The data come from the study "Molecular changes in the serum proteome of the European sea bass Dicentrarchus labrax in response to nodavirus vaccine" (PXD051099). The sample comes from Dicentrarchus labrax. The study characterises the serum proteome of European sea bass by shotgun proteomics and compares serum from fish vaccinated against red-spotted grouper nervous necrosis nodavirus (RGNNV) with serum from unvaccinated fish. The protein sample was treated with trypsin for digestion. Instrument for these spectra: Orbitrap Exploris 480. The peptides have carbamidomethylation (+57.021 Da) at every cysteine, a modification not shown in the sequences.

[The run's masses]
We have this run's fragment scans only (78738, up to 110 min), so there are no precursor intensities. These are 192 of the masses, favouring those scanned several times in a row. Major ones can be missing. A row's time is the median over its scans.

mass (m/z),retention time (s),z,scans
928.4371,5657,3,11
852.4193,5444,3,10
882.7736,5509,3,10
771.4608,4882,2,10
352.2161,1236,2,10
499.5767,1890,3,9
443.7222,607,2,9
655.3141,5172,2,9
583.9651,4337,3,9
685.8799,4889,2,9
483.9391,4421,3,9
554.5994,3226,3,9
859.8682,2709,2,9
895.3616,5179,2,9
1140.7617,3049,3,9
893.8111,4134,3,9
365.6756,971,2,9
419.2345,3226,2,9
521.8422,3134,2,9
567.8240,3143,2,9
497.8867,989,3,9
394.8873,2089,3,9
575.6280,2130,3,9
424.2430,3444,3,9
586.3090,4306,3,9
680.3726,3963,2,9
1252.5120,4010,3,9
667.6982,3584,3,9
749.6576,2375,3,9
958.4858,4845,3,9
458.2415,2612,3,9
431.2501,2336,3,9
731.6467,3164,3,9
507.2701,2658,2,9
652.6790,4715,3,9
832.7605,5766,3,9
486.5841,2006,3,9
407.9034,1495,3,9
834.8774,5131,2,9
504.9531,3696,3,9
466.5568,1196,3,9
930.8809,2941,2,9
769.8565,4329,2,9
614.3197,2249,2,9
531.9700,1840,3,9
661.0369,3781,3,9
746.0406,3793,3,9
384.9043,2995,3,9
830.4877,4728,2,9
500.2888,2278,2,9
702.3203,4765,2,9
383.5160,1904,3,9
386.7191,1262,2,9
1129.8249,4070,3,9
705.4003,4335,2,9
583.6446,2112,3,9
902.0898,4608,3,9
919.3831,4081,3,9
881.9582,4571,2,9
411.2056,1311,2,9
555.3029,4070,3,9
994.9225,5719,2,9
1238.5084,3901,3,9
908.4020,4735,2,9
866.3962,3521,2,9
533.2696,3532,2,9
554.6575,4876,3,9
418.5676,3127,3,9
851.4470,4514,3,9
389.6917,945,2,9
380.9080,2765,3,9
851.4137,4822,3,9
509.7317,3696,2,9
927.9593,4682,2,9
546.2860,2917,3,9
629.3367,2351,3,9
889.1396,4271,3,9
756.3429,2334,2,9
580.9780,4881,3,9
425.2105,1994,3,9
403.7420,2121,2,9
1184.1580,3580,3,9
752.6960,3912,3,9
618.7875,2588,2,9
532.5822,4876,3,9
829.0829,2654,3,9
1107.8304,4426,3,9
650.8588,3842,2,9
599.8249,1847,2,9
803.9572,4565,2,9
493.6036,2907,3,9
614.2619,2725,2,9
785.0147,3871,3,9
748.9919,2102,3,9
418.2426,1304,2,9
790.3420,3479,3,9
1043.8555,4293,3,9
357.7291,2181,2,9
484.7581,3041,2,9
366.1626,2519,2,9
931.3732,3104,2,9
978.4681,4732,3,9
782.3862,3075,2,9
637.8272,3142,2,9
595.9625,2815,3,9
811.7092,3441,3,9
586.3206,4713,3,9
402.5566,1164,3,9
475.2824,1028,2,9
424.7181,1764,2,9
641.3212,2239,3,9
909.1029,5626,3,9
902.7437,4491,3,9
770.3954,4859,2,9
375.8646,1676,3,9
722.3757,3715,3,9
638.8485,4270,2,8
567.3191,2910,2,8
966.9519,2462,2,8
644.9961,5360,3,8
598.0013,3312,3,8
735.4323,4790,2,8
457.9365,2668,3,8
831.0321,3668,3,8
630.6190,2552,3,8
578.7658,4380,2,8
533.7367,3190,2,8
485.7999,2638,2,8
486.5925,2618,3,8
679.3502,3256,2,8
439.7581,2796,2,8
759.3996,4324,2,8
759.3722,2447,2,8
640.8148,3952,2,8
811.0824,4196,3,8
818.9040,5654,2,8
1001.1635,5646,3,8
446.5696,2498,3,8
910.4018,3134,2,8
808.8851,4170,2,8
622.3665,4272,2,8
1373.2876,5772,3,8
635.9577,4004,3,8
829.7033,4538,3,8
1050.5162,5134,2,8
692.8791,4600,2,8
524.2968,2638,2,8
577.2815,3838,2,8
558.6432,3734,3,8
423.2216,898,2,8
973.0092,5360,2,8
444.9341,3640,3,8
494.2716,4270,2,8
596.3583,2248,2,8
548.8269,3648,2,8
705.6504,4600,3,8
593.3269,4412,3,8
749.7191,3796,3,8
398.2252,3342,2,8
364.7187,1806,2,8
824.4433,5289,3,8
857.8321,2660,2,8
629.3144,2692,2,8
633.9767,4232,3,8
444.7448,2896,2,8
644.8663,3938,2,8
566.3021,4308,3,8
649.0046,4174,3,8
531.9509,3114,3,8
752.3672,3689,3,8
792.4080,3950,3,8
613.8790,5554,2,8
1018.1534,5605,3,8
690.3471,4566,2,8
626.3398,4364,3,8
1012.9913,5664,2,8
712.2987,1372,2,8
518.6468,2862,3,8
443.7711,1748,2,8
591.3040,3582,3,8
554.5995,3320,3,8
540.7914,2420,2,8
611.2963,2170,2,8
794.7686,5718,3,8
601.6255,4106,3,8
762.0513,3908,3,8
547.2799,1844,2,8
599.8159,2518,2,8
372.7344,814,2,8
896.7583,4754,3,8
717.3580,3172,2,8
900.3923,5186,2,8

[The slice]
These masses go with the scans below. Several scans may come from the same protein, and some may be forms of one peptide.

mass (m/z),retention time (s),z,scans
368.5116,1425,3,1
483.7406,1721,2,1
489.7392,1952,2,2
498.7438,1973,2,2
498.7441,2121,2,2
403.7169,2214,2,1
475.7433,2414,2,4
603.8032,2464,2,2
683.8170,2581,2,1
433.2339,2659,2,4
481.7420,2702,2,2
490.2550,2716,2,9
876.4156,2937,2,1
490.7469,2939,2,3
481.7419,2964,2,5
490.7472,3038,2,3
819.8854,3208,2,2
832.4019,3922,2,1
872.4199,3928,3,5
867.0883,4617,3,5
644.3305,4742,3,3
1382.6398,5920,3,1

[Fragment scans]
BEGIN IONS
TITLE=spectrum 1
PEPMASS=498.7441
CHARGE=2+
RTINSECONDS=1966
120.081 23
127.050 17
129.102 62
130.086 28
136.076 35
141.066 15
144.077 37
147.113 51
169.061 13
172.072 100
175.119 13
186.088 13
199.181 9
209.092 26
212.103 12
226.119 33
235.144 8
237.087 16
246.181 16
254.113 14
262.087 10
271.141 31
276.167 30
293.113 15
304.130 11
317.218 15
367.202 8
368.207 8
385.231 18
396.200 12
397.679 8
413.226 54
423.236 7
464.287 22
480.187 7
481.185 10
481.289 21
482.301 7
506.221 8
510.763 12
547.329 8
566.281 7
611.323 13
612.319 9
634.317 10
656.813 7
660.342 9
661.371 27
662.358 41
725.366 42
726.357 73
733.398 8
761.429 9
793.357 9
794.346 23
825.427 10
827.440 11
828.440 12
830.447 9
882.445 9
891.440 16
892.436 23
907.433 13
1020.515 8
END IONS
Sequence: NGVN[Deamidated]M[Oxidation]FAVK (confident, 99%)
Interpreted peaks:
  147.113 y1 +K
  246.181 y2 +V
  317.218 y3 +A
  464.287 y4 +F
  611.323 y5 +M[Oxidation]
  726.357 y6 +N[Deamidated]
  882.445 y8 +GV
  172.072 b2 +NG
  271.141 b3 +V
  129.102 y1-H2O
  130.086 y1-NH3
  254.113 b3-NH3
  144.077 a2
  120.081 Imm-F

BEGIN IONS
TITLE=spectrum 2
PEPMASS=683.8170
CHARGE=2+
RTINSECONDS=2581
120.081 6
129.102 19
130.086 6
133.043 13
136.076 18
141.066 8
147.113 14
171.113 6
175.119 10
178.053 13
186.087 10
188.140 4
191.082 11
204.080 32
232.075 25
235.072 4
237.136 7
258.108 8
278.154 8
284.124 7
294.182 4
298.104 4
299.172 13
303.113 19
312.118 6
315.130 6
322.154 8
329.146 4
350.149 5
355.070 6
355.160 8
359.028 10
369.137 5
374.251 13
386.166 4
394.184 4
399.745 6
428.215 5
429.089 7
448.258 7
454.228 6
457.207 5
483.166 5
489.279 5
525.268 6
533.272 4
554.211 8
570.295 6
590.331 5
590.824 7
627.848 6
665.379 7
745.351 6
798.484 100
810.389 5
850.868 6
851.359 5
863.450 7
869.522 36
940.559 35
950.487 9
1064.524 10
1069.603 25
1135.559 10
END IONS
Sequence: CAANSGMNIAVMK (confident, 99%)
Interpreted peaks:
  147.113 y1 +K
  278.154 y2 +M
  448.258 y4 +AV
  863.450 y8
  950.487 y9 +S
  1064.524 y10 +N
  1135.559 y11 +A
  232.075 b2 +CA
  303.113 b3 +A
  129.102 y1-H2O
  130.086 y1-NH3
  133.043 a1
  204.080 a2
  299.172 int NIA

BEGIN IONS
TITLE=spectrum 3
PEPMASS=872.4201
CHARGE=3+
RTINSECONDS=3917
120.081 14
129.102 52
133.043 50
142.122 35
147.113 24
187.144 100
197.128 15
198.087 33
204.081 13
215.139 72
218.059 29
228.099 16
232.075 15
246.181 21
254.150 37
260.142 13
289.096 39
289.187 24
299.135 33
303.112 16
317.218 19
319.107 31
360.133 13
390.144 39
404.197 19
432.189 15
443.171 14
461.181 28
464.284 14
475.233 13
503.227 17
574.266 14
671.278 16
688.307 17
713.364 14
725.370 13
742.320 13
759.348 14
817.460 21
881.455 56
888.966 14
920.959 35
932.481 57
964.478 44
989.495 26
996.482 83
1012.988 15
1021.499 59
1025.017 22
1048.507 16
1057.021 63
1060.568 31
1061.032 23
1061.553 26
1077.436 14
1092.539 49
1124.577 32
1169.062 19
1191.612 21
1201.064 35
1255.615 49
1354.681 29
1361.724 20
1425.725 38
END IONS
Against scan 1, this peptide measures about 1618.76 Da heavier. Shared peaks include scan 1's y1, y2, y3 and y4.
Sequence: ITGCAANSGMNIAVMKN[Deamidated]GVNM[Oxidation]FAVK (confident, 99%)
Interpreted peaks:
  147.113 y1 +K
  246.181 y2 +V
  317.218 y3 +A
  464.284 y4 +F
  725.370 y6 +NM[Oxidation]
  881.455 y8 +GV
  996.482 y9 +N[Deamidated]
  1124.577 y10 +K
  1255.615 y11 +M
  1354.681 y12 +V
  1425.725 y13 +A
  713.364 y13(2+)
  920.959 y17(2+)
  964.478 y18(2+) +S
  1021.499 y19(2+) +N
  1057.021 y20(2+) +A
  1092.539 y21(2+) +A
  1201.064 y23(2+) +GC
  215.139 b2 +IT
  432.189 b4 +GC
  503.227 b5 +A
  574.266 b6 +A
  688.307 b7 +N
  1077.436 b11
  129.102 y1-H2O
  817.460 y8-CH4SO
  932.481 y9-CH4SO
  1191.612 y11-CH4SO
  1361.724 y13-CH4SO
  888.966 y17-CH4SO(2+)
  989.495 y19-CH4SO(2+)
  1012.988 y19-NH3(2+)
  1025.017 y20-CH4SO(2+)
  1048.507 y20-NH3(2+)
  1169.062 y23-CH4SO(2+)
  197.128 b2-H2O
  254.150 b3-H2O
  671.278 b7-NH3
  187.144 a2
  404.197 a4
  475.233 a5
  204.081 int CA-CO
  218.059 int GC
  232.075 int CA
  260.142 int MK
  289.096 int GCA
  303.112 int CAA
  319.107 int TGC
  360.133 int GCAA
  390.144 int TGCA
  120.081 Imm-F
  133.043 Imm-C(cam)

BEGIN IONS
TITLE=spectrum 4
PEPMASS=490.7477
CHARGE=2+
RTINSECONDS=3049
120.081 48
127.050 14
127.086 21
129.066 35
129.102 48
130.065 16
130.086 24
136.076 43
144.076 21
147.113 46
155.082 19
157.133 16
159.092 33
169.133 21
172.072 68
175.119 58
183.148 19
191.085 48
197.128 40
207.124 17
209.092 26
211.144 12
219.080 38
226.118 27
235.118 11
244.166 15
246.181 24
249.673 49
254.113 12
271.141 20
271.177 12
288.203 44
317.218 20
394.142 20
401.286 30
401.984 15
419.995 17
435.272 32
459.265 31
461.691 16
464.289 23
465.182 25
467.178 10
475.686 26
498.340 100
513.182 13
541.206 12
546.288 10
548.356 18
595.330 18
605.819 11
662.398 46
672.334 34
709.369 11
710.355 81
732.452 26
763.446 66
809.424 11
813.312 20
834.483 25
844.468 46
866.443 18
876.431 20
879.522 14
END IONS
Against scan 1, this peptide measures about 15.99 Da lighter. The peaks in common include that scan's b2, b3, y1, y2, y3 and y4. Moved by the same mass: scan 1's y5 to 595.330, y6 to 710.355, y8 to 866.443.
Sequence: NGVN[Deamidated]MFAVK (confident, 99%)
Interpreted peaks:
  147.113 y1 +K
  246.181 y2 +V
  317.218 y3 +A
  464.289 y4 +F
  595.330 y5 +M
  710.355 y6 +N[Deamidated]
  809.424 y7 +V
  866.443 y8 +G
  172.072 b2 +NG
  271.141 b3 +V
  129.102 y1-H2O
  130.086 y1-NH3
  254.113 b3-NH3
  144.076 a2
  394.142 int N[Deamidated]MF
  465.182 int N[Deamidated]MFA
  120.081 Imm-F

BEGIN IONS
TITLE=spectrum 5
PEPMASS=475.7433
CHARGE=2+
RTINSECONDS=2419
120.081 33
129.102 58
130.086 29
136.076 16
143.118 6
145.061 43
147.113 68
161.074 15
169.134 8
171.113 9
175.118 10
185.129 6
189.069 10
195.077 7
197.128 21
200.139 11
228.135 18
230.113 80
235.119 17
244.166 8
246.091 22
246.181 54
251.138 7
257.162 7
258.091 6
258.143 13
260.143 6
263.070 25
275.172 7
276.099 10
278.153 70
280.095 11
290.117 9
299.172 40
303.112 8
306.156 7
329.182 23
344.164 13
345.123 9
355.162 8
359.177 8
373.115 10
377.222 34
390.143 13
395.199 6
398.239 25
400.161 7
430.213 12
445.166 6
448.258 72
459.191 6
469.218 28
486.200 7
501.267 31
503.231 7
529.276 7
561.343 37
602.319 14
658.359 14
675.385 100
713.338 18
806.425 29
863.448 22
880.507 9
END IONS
Against scan 2, this peptide measures about 416.15 Da lighter. Shared peaks include scan 2's y1, y2, y4 and y8.
Sequence: SGMNIAVMK (confident, 99%)
Interpreted peaks:
  147.113 y1 +K
  278.153 y2 +M
  377.222 y3 +V
  448.258 y4 +A
  561.343 y5 +I
  675.385 y6 +N
  806.425 y7 +M
  863.448 y8 +G
  145.061 b2 +SG
  276.099 b3 +M
  390.143 b4 +N
  503.231 b5 +I
  129.102 y1-H2O
  130.086 y1-NH3
  260.143 y2-H2O
  658.359 y6-NH3
  395.199 y7-NH3(2+)
  258.091 b3-H2O
  373.115 b4-NH3
  486.200 b5-NH3
  143.118 int AV-CO
  161.074 int GM-CO
  171.113 int AV
  185.129 int IA
  189.069 int GM
  200.139 int NI-CO
  228.135 int NI
  246.091 int MN
  299.172 int NIA
  303.112 int GMN
  359.177 int MNI
  398.239 int NIAV
  430.213 int MNIA

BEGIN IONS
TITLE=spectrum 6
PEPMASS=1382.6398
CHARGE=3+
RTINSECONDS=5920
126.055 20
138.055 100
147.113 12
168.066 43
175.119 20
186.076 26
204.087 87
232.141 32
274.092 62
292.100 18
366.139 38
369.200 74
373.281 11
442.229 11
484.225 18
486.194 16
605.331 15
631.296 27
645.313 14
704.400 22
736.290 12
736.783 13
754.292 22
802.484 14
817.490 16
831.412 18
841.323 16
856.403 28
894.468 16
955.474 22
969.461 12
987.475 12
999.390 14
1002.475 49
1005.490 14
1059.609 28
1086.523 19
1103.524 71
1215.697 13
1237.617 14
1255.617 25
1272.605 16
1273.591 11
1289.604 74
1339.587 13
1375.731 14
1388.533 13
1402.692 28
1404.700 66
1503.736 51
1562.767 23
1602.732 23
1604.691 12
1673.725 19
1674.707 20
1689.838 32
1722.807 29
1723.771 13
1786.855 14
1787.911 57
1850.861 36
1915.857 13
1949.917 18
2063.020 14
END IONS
Sequence: DNQQMHSSASNGMTLALEQGDQLSVTLWTGNSIFDHGR (confident, 99%)
Interpreted peaks:
  175.119 y1 +R
  232.141 y2 +G
  369.200 y3 +H
  484.225 y4 +D
  631.296 y5 +F
  831.412 y7 +SI
  1002.475 y9 +GN
  1103.524 y10 +T
  1289.604 y11 +W
  1402.692 y12 +L
  1503.736 y13 +T
  1689.838 y15 +SV
  486.194 b4
  754.292 b6 +MH
  841.323 b7 +S
  999.390 b9 +SA
  1388.533 b13
  1949.917 y36-H2O(2+)
  736.290 b6-H2O
  736.783 b14-NH3(2+)
  442.229 int ALEQ
Apparently also in the isolation window: VSLEFSPSSAVPGEETTLQVTAQPDSLCGVSAVDQSVLIK/3 at m/z 1382.70, with y1 147.113, y3 373.281, b10 1005.490, y10 1059.609, y12 1215.697, y13 1375.731, y17 1787.911

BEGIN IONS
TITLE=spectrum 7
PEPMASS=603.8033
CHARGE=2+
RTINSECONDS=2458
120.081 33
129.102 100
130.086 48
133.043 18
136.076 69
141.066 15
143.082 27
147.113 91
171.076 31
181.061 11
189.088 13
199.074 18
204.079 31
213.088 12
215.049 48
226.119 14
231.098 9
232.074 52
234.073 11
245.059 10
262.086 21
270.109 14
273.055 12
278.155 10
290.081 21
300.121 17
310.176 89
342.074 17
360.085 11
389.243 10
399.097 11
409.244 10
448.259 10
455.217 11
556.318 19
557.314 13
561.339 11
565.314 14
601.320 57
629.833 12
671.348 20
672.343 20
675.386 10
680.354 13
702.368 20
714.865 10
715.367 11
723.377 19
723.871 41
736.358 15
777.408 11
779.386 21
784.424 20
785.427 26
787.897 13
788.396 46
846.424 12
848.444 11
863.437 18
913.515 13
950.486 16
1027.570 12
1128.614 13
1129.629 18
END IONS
Relative to scan 2, this peptide measures about 160.03 Da lighter. The peaks in common include that scan's y1, y2, y4, y8 and y9. Moved by the same mass: that scan's b3 to 143.082 (b2 here).
Sequence: AANSGMNIAVMK (confident, 99%)
Interpreted peaks:
  147.113 y1 +K
  278.155 y2 +M
  448.259 y4 +AV
  561.339 y5 +I
  675.386 y6 +N
  863.437 y8 +GM
  950.486 y9 +S
  143.082 b2 +AA
  129.102 y1-H2O
  130.086 y1-NH3
  846.424 y8-NH3

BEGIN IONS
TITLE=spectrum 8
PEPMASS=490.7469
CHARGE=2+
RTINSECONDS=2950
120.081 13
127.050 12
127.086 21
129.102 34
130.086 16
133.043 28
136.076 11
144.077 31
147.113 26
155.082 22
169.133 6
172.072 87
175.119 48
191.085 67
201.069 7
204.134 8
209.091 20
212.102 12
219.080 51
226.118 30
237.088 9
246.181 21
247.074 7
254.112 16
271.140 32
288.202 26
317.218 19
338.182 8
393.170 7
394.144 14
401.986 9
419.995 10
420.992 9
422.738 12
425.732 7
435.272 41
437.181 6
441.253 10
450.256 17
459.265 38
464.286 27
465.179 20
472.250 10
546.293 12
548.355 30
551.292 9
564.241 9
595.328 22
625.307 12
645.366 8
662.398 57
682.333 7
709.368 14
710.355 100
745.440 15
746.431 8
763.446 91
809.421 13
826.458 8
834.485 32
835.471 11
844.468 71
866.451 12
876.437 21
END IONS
The same precursor as scan 4, but 2 min earlier. Recurring here: that scan's y1, y2, y3, y4, y5, y6, y7 and y8.
Sequence: NGVN[Deamidated]MFAVK (confident, 99%)
Interpreted peaks:
  147.113 y1 +K
  246.181 y2 +V
  317.218 y3 +A
  464.286 y4 +F
  595.328 y5 +M
  710.355 y6 +N[Deamidated]
  809.421 y7 +V
  866.451 y8 +G
  172.072 b2 +NG
  271.140 b3 +V
  129.102 y1-H2O
  130.086 y1-NH3
  254.112 b3-NH3
  144.077 a2
  394.144 int N[Deamidated]MF
  465.179 int N[Deamidated]MFA
  120.081 Imm-F

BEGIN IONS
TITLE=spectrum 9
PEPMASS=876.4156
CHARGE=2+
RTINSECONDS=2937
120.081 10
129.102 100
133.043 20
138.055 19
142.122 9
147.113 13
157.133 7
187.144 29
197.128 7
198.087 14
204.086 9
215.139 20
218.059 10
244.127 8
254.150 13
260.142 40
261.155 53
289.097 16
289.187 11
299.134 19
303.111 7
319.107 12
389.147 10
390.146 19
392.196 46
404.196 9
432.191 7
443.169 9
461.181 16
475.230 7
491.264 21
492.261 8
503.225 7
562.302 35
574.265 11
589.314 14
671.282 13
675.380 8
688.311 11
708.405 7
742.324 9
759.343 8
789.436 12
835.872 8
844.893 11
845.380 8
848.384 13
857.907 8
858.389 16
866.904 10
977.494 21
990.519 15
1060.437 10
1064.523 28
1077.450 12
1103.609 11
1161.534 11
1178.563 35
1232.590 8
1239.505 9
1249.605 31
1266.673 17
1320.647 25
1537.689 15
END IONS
Against scan 5, the neutral mass is about 801.34 Da heavier. Shifted by that mass: that scan's b3 to 1077.450 (b11 here), y3 to 1178.563 (y11 here), y4 to 1249.605 (y12 here).
Sequence: ITGCAANSGMNIAVMKN (confident, 99%)
Interpreted peaks:
  261.155 y2 +KN
  392.196 y3 +M
  491.264 y4 +V
  562.302 y5 +A
  675.380 y6 +I
  789.436 y7 +N
  977.494 y9 +GM
  1064.523 y10 +S
  1178.563 y11 +N
  1249.605 y12 +A
  1320.647 y13 +A
  1537.689 y15 +GC
  215.139 b2 +IT
  432.191 b4 +GC
  503.225 b5 +A
  574.265 b6 +A
  688.311 b7 +N
  1077.450 b11
  244.127 y2-NH3
  1161.534 y11-NH3
  1232.590 y12-NH3
  197.128 b2-H2O
  254.150 b3-H2O
  671.282 b7-NH3
  187.144 a2
  404.196 a4
  475.230 a5
  218.059 int GC
  260.142 int MK
  289.097 int GCA
  303.111 int CAA
  319.107 int TGC
  390.146 int TGCA
  133.043 Imm-C(cam)

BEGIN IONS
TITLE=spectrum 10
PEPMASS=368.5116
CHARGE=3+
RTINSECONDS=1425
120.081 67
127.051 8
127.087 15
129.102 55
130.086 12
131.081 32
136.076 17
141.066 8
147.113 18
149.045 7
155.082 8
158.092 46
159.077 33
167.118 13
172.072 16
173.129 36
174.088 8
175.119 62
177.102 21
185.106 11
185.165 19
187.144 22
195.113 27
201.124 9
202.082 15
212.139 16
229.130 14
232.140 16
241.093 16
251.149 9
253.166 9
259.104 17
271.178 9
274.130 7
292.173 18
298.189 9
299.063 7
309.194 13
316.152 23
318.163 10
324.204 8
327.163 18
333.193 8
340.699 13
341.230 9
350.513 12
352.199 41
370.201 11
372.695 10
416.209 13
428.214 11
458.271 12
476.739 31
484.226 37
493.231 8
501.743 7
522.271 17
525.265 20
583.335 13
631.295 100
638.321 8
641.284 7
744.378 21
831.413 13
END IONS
Compared with scan 6, the neutral mass is about 3042.38 Da lighter. Recurring here: that scan's y1, y2, y4, y5 and y7.
Sequence: TGNSIFDHGR (confident, 99%)
Interpreted peaks:
  175.119 y1 +R
  232.140 y2 +G
  185.106 y3(2+) +H
  484.226 y4 +D
  631.295 y5 +F
  316.152 y5(2+)
  744.378 y6 +I
  372.695 y6(2+)
  831.413 y7 +S
  416.209 y7(2+)
  501.743 y9(2+) +GN
  159.077 b2 +TG
  158.092 y1-NH3
  493.231 y9-NH3(2+)
  141.066 b2-H2O
  131.081 a2
  172.072 int GN
  173.129 int SI-CO
  174.088 int NS-CO
  201.124 int SI
  202.082 int NS
  241.093 int GNS-H2O
  259.104 int GNS
  120.081 Imm-F

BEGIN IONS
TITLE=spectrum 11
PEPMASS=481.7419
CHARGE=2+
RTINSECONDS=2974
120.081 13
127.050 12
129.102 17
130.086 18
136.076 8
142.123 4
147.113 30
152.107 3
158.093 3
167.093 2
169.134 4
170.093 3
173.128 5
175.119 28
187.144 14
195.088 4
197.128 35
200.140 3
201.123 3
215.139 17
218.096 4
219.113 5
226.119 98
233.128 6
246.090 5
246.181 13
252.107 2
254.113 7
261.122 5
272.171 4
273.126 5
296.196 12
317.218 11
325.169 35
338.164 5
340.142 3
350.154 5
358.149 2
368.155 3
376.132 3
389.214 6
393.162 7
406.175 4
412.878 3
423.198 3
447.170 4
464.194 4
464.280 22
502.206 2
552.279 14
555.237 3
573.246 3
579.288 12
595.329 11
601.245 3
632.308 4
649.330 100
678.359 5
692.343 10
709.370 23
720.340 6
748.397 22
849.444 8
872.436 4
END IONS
Relative to scan 8, the neutral mass is about 18.01 Da lighter. Shared peaks include scan 8's y1, y2, y3 and y5.
Sequence: N[Ammonia-loss]GVNMFAVK (likely, 70%)
Interpreted peaks:
  147.113 y1 +K
  246.181 y2 +V
  317.218 y3 +A
  595.329 y5 +MF
  709.370 y6 +N
  254.113 b3 +N[Ammonia-loss]GV
  368.155 b4 +N
  129.102 y1-H2O
  130.086 y1-NH3
  692.343 y6-NH3
  127.050 a2
  226.119 a3
  350.154 int MFA
  393.162 int NMF
  464.194 int NMFA
  120.081 Imm-F

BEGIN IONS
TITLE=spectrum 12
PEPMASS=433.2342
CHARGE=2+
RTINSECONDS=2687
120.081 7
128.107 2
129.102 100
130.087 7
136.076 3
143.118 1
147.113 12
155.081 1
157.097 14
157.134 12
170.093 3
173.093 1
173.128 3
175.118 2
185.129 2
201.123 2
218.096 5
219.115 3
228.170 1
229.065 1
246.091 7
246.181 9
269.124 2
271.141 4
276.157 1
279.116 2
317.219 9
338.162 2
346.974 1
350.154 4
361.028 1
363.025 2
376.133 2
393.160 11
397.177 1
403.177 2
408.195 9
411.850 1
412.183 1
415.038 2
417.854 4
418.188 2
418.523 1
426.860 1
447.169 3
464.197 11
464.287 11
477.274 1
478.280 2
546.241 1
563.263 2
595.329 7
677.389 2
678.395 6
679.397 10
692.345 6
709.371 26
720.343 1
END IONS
Against scan 8, the neutral mass is about 115.03 Da lighter. Recurring here: that scan's y1, y2, y3, y4 and y5.
Sequence: GVNMFAVK (confident, 99%)
Interpreted peaks:
  147.113 y1 +K
  246.181 y2 +V
  317.219 y3 +A
  464.287 y4 +F
  595.329 y5 +M
  709.371 y6 +N
  157.097 b2 +GV
  271.141 b3 +N
  130.087 y1-NH3
  228.170 y2-H2O
  692.345 y6-NH3
  129.102 a2
  218.096 int NM-CO
  219.115 int FA
  246.091 int NM
  279.116 int MF
  350.154 int MFA
  393.160 int NMF
  464.197 int NMFA
  120.081 Imm-F

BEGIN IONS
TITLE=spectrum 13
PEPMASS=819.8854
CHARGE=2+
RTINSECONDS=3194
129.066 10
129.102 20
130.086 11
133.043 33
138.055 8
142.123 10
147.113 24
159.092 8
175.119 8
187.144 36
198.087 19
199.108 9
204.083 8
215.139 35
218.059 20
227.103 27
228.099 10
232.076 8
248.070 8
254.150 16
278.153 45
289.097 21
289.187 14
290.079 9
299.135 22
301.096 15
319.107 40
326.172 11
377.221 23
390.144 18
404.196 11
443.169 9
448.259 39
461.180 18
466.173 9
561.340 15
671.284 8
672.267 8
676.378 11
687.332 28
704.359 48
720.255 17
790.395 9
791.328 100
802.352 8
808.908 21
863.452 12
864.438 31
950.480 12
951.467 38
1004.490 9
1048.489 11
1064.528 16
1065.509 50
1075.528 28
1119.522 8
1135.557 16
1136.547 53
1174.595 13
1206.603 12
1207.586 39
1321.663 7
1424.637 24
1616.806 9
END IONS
Relative to scan 9, this peptide measures about 113.06 Da lighter. Shared peaks include that scan's b2. Shifted by that mass: scan 9's y7 to 676.378 (y6 here), y9 to 864.438 (y8 here), y10 to 951.467 (y9 here), y11 to 1065.509 (y10 here), y12 to 1136.547 (y11 here).
Sequence: ITGCAANSGMN[Deamidated]IAVMK (probable, 95%)
Interpreted peaks:
  147.113 y1 +K
  278.153 y2 +M
  377.221 y3 +V
  448.259 y4 +A
  561.340 y5 +I
  676.378 y6 +N[Deamidated]
  864.438 y8 +GM
  951.467 y9 +S
  1065.509 y10 +N
  1136.547 y11 +A
  1207.586 y12 +A
  1424.637 y14 +GC
  215.139 b2 +IT
  129.102 y1-H2O
  130.086 y1-NH3
  1048.489 y10-NH3
  1119.522 y11-NH3
  254.150 b3-H2O
  671.284 b7-NH3
  187.144 a2
  218.059 int GC
  232.076 int CA
  289.097 int GCA
  301.096 int TGC-H2O
  319.107 int TGC
  390.144 int TGCA
  133.043 Imm-C(cam)

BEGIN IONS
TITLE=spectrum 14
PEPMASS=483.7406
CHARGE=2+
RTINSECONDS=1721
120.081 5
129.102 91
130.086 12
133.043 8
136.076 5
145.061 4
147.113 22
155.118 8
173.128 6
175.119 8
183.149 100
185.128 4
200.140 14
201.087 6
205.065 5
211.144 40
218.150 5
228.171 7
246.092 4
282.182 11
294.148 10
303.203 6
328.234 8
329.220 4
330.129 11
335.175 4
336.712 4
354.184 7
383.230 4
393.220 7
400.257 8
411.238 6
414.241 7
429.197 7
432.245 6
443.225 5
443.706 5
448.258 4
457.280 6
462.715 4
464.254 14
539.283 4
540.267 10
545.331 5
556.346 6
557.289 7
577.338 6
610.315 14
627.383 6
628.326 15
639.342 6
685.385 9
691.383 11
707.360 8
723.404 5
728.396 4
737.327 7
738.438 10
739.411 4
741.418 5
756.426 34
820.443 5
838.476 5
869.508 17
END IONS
Compared with scan 5, the neutral mass is about 15.99 Da heavier. The peaks in common include that scan's b2 and y1. Shifted by that mass: scan 5's y2 to 294.148, y3 to 393.220, y4 to 464.254, y5 to 577.338, y6 to 691.383.
Sequence: SGMNIAVM[Oxidation]K (probable, 90%)
Interpreted peaks:
  147.113 y1 +K
  294.148 y2 +M[Oxidation]
  393.220 y3 +V
  464.254 y4 +A
  577.338 y5 +I
  691.383 y6 +N
  145.061 b2 +SG
  129.102 y1-H2O
  130.086 y1-NH3
  329.220 y3-CH4SO
  400.257 y4-CH4SO
  627.383 y6-CH4SO

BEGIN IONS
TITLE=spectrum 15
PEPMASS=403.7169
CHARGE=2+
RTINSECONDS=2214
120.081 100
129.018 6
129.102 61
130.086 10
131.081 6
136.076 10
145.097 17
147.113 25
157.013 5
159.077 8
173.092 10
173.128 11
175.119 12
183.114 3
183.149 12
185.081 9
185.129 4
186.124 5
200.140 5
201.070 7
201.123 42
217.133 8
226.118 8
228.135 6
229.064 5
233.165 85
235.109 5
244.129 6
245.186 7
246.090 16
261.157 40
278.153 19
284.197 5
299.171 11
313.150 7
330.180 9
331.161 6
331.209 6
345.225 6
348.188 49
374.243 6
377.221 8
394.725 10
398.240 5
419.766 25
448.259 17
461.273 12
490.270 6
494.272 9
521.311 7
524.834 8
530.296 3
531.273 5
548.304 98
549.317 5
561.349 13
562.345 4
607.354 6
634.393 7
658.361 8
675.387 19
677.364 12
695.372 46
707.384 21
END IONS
Relative to scan 5, the neutral mass is about 144.05 Da lighter. The peaks in common include scan 5's y1, y2, y3, y4 and y6. Shifted by that mass: that scan's b4 to 246.090 (b2 here).
Sequence: MNIAVMK (probable, 90%)
Interpreted peaks:
  147.113 y1 +K
  278.153 y2 +M
  377.221 y3 +V
  448.259 y4 +A
  675.387 y6 +NI
  246.090 b2 +MN
  129.102 y1-H2O
  130.086 y1-NH3
  658.361 y6-NH3
  229.064 b2-NH3

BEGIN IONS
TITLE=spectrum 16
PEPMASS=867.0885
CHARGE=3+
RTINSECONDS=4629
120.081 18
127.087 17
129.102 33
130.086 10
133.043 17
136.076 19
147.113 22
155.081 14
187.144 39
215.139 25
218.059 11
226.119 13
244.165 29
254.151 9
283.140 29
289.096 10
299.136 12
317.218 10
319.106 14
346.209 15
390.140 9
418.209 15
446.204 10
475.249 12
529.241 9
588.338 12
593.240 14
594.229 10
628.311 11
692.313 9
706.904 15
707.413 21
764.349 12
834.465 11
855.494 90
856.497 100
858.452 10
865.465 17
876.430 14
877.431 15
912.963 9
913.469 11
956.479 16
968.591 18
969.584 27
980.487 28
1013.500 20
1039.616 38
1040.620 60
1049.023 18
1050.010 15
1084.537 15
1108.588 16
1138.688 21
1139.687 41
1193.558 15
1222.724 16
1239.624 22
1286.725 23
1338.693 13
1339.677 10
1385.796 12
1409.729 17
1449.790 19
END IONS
Against scan 3, the neutral mass is about 15.99 Da lighter. Shared peaks include scan 3's b2, y1 and y3. Shifted by that mass: scan 3's y8 to 865.465, y9 to 980.487, y10 to 1108.588, y11 to 1239.624, y12 to 1338.693.
Sequence: ITGCAANSGMNIAVMKN[Deamidated]GVNMFAVK (confident, 98%)
Interpreted peaks:
  147.113 y1 +K
  317.218 y3 +AV
  865.465 y8
  980.487 y9 +N[Deamidated]
  1108.588 y10 +K
  1239.624 y11 +M
  1338.693 y12 +V
  1409.729 y13 +A
  912.963 y17(2+)
  956.479 y18(2+) +S
  1013.500 y19(2+) +N
  1049.023 y20(2+) +A
  1084.537 y21(2+) +A
  215.139 b2 +IT
  129.102 y1-H2O
  130.086 y1-NH3
  254.151 b3-H2O
  187.144 a2
  244.165 a3
  289.096 int GCA
  319.106 int TGC
  120.081 Imm-F
  133.043 Imm-C(cam)
  913.469 y17(2+) iso1

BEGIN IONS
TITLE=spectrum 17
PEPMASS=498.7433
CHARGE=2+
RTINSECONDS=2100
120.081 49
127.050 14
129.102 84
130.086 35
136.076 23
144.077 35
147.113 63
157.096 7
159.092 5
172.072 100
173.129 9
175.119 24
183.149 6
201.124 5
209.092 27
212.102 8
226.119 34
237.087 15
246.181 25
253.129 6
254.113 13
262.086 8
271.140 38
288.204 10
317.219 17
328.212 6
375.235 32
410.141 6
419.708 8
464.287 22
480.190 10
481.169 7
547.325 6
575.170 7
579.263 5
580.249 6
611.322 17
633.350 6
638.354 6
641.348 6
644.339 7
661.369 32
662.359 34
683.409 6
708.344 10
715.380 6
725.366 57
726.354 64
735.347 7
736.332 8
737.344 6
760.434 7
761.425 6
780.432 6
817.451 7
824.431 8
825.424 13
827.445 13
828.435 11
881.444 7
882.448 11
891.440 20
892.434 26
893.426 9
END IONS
The same precursor as scan 1, but 2 min later. The peaks in common include that scan's b3, y1, y2, y3, y4, y5, y6 and y8.
Sequence: NGVN[Deamidated]M[Oxidation]FAVK (confident, 98%)
Interpreted peaks:
  147.113 y1 +K
  246.181 y2 +V
  317.219 y3 +A
  464.287 y4 +F
  611.322 y5 +M[Oxidation]
  726.354 y6 +N[Deamidated]
  825.424 y7 +V
  882.448 y8 +G
  172.072 b2 +NG
  271.140 b3 +V
  129.102 y1-H2O
  130.086 y1-NH3
  547.325 y5-CH4SO
  761.425 y7-CH4SO
  253.129 b3-H2O
  254.113 b3-NH3
  144.077 a2
  157.096 int GV
  410.141 int N[Deamidated]M[Oxidation]F
  120.081 Imm-F

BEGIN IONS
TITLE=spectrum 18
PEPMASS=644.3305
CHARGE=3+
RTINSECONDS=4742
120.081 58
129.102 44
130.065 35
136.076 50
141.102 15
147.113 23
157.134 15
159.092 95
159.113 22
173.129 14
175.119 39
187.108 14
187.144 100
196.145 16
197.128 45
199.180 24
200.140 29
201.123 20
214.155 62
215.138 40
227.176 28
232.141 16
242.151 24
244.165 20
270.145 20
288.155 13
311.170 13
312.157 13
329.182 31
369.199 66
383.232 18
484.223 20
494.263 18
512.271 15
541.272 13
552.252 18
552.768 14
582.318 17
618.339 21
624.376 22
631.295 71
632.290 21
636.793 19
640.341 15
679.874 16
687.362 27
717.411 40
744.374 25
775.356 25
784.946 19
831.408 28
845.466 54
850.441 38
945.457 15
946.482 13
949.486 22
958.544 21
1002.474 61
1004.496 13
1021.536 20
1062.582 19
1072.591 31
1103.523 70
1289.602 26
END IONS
Relative to scan 10, this peptide measures about 827.46 Da heavier. Shared peaks include that scan's y1, y2, y4, y5, y6 and y7.
Sequence: QLSVTLWTGNSIFDHGR (confident, 99%)
Interpreted peaks:
  175.119 y1 +R
  232.141 y2 +G
  369.199 y3 +H
  484.223 y4 +D
  631.295 y5 +F
  744.374 y6 +I
  831.408 y7 +S
  945.457 y8 +N
  1002.474 y9 +G
  1103.523 y10 +T
  1289.602 y11 +W
  242.151 b2 +QL
  329.182 b3 +S
  636.793 y11-NH3(2+)
  311.170 b3-H2O
  312.157 b3-NH3
  512.271 b5-NH3
  624.376 b6-H2O
  214.155 a2
  159.113 int SV-CO
  173.129 int LS-CO
  187.108 int SV
  187.144 int TL-CO
  197.128 int TL-H2O
  201.123 int LS
  215.138 int TL
  270.145 int SVT-H2O
  288.155 int SVT
  120.081 Imm-F
  159.092 Imm-W

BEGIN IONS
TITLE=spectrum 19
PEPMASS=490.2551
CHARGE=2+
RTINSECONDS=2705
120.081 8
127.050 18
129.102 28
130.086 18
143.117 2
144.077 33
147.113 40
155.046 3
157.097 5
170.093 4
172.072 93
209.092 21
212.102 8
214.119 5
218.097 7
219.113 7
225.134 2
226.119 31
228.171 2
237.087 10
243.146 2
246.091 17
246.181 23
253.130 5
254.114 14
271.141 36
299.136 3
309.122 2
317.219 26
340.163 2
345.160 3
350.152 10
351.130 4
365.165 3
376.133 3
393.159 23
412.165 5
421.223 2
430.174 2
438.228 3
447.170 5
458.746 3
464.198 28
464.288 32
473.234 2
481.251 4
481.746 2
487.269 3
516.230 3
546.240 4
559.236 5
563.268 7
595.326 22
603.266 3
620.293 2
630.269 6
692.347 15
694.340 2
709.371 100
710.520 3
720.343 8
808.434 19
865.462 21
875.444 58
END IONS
Compared with scan 8, the neutral mass is about 0.98 Da lighter. The peaks in common include scan 8's b2, b3, y1, y2, y3, y4 and y5. Shifted by that mass: that scan's y6 to 709.371, y7 to 808.434, y8 to 865.462.
Sequence: NGVNMFAVK (confident, 99%)
Interpreted peaks:
  147.113 y1 +K
  246.181 y2 +V
  317.219 y3 +A
  464.288 y4 +F
  595.326 y5 +M
  709.371 y6 +N
  808.434 y7 +V
  865.462 y8 +G
  172.072 b2 +NG
  271.141 b3 +V
  129.102 y1-H2O
  130.086 y1-NH3
  228.171 y2-H2O
  692.347 y6-NH3
  155.046 b2-NH3
  253.130 b3-H2O
  254.114 b3-NH3
  144.077 a2
  243.146 a3
  481.251 prec-H2O(2+)
  481.746 prec-NH3(2+)
  157.097 int GV
  214.119 int VN
  218.097 int NM-CO
  219.113 int FA
  246.091 int NM
  345.160 int VNM
  350.152 int MFA
  393.159 int NMF
  464.198 int NMFA
  120.081 Imm-F

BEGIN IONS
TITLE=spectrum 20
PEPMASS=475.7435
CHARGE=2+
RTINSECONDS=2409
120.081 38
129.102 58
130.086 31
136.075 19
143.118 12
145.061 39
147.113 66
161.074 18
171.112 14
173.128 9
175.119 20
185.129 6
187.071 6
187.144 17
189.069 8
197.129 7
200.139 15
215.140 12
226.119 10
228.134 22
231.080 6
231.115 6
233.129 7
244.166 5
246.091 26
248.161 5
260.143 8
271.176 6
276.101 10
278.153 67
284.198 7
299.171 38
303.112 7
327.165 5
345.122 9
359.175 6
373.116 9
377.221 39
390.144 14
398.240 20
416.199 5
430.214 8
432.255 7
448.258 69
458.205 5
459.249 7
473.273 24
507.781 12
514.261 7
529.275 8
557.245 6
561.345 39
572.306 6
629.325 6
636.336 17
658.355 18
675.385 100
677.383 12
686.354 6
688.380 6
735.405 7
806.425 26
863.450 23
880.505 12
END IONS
The same precursor as scan 5 and at about the same time. Recurring here: that scan's y1, y2, y3, y4, y5, y6, y7 and y8.
Sequence: SGMNIAVMK (confident, 99%)
Interpreted peaks:
  147.113 y1 +K
  278.153 y2 +M
  377.221 y3 +V
  448.258 y4 +A
  561.345 y5 +I
  675.385 y6 +N
  806.425 y7 +M
  863.450 y8 +G
  145.061 b2 +SG
  276.101 b3 +M
  390.144 b4 +N
  129.102 y1-H2O
  130.086 y1-NH3
  260.143 y2-H2O
  658.355 y6-NH3
  373.116 b4-NH3
  143.118 int AV-CO
  161.074 int GM-CO
  171.112 int AV
  185.129 int IA
  189.069 int GM
  200.139 int NI-CO
  228.134 int NI
  231.115 int VM
  246.091 int MN
  284.198 int IAV
  299.171 int NIA
  303.112 int GMN
  359.175 int MNI
  398.240 int NIAV
  416.199 int GMNI
  430.214 int MNIA

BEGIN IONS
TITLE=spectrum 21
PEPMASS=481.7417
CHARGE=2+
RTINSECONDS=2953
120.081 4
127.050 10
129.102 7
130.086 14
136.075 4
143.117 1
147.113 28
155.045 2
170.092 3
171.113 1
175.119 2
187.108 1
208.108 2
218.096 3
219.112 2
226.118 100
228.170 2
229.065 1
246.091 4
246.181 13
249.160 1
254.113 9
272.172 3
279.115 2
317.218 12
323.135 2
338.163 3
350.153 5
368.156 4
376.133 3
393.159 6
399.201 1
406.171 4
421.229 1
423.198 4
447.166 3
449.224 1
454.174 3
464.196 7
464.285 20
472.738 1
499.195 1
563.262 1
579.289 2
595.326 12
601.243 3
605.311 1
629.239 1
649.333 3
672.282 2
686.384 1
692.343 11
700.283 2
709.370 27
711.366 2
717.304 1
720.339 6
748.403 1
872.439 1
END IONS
Against scan 19, the neutral mass is about 17.03 Da lighter. Shared peaks include scan 19's y1, y2, y3, y4, y5 and y6. Shifted by that mass: scan 19's b2 to 155.045, b3 to 254.113.
Sequence: N[Ammonia-loss]GVNMFAVK (likely, 70%)
Interpreted peaks:
  147.113 y1 +K
  246.181 y2 +V
  317.218 y3 +A
  464.285 y4 +F
  595.326 y5 +M
  709.370 y6 +N
  155.045 b2 +N[Ammonia-loss]G
  254.113 b3 +V
  368.156 b4 +N
  499.195 b5 +M
  717.304 b7 +FA
  129.102 y1-H2O
  130.086 y1-NH3
  228.170 y2-H2O
  692.343 y6-NH3
  629.239 b6-NH3
  127.050 a2
  226.118 a3
  472.738 prec-H2O(2+)
  143.117 int AV-CO
  171.113 int AV
  218.096 int NM-CO
  219.112 int FA
  246.091 int NM
  279.115 int MF
  350.153 int MFA
  393.159 int NMF
  449.224 int MFAV
  464.196 int NMFA
  120.081 Imm-F

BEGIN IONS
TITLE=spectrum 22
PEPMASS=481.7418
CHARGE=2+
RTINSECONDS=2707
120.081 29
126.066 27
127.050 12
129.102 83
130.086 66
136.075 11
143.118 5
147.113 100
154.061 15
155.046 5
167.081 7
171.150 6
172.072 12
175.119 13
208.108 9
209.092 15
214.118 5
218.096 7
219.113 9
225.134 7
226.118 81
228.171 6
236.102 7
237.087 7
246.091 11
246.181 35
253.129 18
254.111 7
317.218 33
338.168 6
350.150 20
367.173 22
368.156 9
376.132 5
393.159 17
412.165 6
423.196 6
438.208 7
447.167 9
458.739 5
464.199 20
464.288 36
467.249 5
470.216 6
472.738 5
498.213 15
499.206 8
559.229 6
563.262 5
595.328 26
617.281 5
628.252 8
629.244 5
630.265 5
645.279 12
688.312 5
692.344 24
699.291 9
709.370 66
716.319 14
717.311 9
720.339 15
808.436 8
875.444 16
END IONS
Against scan 19, this peptide measures about 17.03 Da lighter. The peaks in common include that scan's y1, y2, y3, y4, y5, y6 and y7. Moved by the same mass: scan 19's b2 to 155.046, b3 to 254.111.
Sequence: N[Ammonia-loss]GVNMFAVK (likely, 65%)
Interpreted peaks:
  147.113 y1 +K
  246.181 y2 +V
  317.218 y3 +A
  464.288 y4 +F
  595.328 y5 +M
  709.370 y6 +N
  808.436 y7 +V
  155.046 b2 +N[Ammonia-loss]G
  254.111 b3 +V
  368.156 b4 +N
  129.102 y1-H2O
  130.086 y1-NH3
  228.171 y2-H2O
  692.344 y6-NH3
  236.102 b3-H2O
  237.087 b3-NH3
  350.150 b4-H2O
  628.252 b6-H2O
  629.244 b6-NH3
  699.291 b7-H2O
  127.050 a2
  226.118 a3
  472.738 prec-H2O(2+)
  214.118 int VN
  218.096 int NM-CO
  219.113 int FA
  246.091 int NM
  393.159 int NMF
  464.199 int NMFA
  120.081 Imm-F

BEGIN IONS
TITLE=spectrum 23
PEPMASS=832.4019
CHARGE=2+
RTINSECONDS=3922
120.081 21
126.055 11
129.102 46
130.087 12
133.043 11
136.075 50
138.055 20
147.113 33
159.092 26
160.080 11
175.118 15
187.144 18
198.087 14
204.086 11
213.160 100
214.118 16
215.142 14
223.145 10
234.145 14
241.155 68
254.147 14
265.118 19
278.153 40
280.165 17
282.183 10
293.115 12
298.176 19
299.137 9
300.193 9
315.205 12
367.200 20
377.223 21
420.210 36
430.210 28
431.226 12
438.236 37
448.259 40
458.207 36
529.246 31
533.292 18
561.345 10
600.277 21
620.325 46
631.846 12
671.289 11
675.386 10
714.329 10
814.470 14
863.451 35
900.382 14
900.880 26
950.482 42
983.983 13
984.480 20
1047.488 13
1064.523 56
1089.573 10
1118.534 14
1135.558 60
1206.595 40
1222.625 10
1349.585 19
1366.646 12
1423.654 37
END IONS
Compared with scan 13, this peptide measures about 25.03 Da heavier. Recurring here: scan 13's y1, y2, y3, y4 and y5.
Sequence: [Delta:H(2)C(2)]-ITGCAANSGMNIAVMK (probable, 85%)
Interpreted peaks:
  147.113 y1 +K
  278.153 y2 +M
  377.223 y3 +V
  448.259 y4 +A
  561.345 y5 +I
  675.386 y6 +N
  863.451 y8 +GM
  950.482 y9 +S
  1064.523 y10 +N
  1135.558 y11 +A
  1206.595 y12 +A
  1366.646 y13 +C
  1423.654 y14 +G
  241.155 b2 +[Delta:H(2)C(2)]-IT
  298.176 b3 +G
  458.207 b4 +C
  529.246 b5 +A
  600.277 b6 +A
  714.329 b7 +N
  129.102 y1-H2O
  130.087 y1-NH3
  431.226 y4-NH3
  1047.488 y10-NH3
  1118.534 y11-NH3
  1349.585 y13-NH3
  223.145 b2-H2O
  280.165 b3-H2O
  213.160 a2
  430.210 a4
  133.043 Imm-C(cam)

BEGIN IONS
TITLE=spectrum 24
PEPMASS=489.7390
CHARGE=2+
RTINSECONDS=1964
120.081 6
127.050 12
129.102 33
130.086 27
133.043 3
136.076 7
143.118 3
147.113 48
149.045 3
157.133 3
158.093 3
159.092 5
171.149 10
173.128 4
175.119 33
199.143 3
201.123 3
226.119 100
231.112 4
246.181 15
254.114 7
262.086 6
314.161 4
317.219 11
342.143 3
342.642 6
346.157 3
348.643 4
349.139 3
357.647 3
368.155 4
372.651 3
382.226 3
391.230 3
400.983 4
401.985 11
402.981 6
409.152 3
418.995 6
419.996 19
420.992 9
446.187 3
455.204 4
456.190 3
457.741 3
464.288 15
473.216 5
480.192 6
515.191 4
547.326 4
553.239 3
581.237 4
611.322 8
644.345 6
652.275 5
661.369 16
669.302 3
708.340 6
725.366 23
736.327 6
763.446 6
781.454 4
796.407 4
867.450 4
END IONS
Against scan 19, this peptide measures about 1.03 Da lighter. Shared peaks include scan 19's y1, y2, y3 and y4.
Sequence: N[Ammonia-loss]GVNM[Oxidation]FAVK (likely, 70%)
Interpreted peaks:
  147.113 y1 +K
  246.181 y2 +V
  317.219 y3 +A
  464.288 y4 +F
  611.322 y5 +M[Oxidation]
  725.366 y6 +N
  254.114 b3 +N[Ammonia-loss]GV
  368.155 b4 +N
  515.191 b5 +M[Oxidation]
  129.102 y1-H2O
  130.086 y1-NH3
  547.326 y5-CH4SO
  661.369 y6-CH4SO
  708.340 y6-NH3
  669.302 b7-CH4SO
  127.050 a2
  226.119 a3
  457.741 prec-CH4SO(2+)
  262.086 int NM[Oxidation]
  409.152 int NM[Oxidation]F
  480.192 int NM[Oxidation]FA
  120.081 Imm-F

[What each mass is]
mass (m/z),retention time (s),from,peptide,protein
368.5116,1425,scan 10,TGNSIFDHGR,C1q domain-containing protein (A0A8C4E9R9)
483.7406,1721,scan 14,SGMNIAVM[Oxidation]K,C1q domain-containing protein (A0A8C4E9R9)
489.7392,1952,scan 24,N[Ammonia-loss]GVNM[Oxidation]FAVK (uncertain),"C1q domain-containing protein (A0A8C4E9R9), if the peptide is right"
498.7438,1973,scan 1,NGVN[Deamidated]M[Oxidation]FAVK,C1q domain-containing protein (A0A8C4E9R9)
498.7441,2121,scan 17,NGVN[Deamidated]M[Oxidation]FAVK,C1q domain-containing protein (A0A8C4E9R9)
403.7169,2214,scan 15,MNIAVMK,C1q domain-containing protein (A0A8C4E9R9)
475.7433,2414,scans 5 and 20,SGMNIAVMK,C1q domain-containing protein (A0A8C4E9R9)
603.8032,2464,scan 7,AANSGMNIAVMK,C1q domain-containing protein (A0A8C4E9R9)
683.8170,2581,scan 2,CAANSGMNIAVMK,C1q domain-containing protein (A0A8C4E9R9)
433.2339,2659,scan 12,GVNMFAVK,C1q domain-containing protein (A0A8C4E9R9)
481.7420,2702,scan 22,N[Ammonia-loss]GVNMFAVK (uncertain),"C1q domain-containing protein (A0A8C4E9R9), if the peptide is right"
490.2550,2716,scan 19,NGVNMFAVK,C1q domain-containing protein (A0A8C4E9R9)
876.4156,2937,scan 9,ITGCAANSGMNIAVMKN,C1q domain-containing protein (A0A8C4E9R9)
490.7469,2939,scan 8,NGVN[Deamidated]MFAVK,C1q domain-containing protein (A0A8C4E9R9)
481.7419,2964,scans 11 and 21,N[Ammonia-loss]GVNMFAVK (uncertain),"C1q domain-containing protein (A0A8C4E9R9), if the peptide is right"
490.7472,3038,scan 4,NGVN[Deamidated]MFAVK,C1q domain-containing protein (A0A8C4E9R9)
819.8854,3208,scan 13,ITGCAANSGMN[Deamidated]IAVMK,C1q domain-containing protein (A0A8C4E9R9)
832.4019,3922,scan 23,[Delta:H(2)C(2)]-ITGCAANSGMNIAVMK,C1q domain-containing protein (A0A8C4E9R9)
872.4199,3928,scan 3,ITGCAANSGMNIAVMKN[Deamidated]GVNM[Oxidation]FAVK,C1q domain-containing protein (A0A8C4E9R9)
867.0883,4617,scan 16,ITGCAANSGMNIAVMKN[Deamidated]GVNMFAVK,C1q domain-containing protein (A0A8C4E9R9)
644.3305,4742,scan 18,QLSVTLWTGNSIFDHGR,C1q domain-containing protein (A0A8C4E9R9)
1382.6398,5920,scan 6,DNQQMHSSASNGMTLALEQGDQLSVTLWTGNSIFDHGR,C1q domain-containing protein (A0A8C4E9R9)

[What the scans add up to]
- Scans 1, 2, 3, 4, 5, 6, 7, 8, 9, 10, 12, 13, 14, 15, 16, 17, 18, 19, 20 and 23: 12 peptides of C1q domain-containing protein (LOC127368403, A0A8C4E9R9). These scans cover residues 108-170 of its 182 residues. Scans 11, 21, 22 and 24 may belong here too.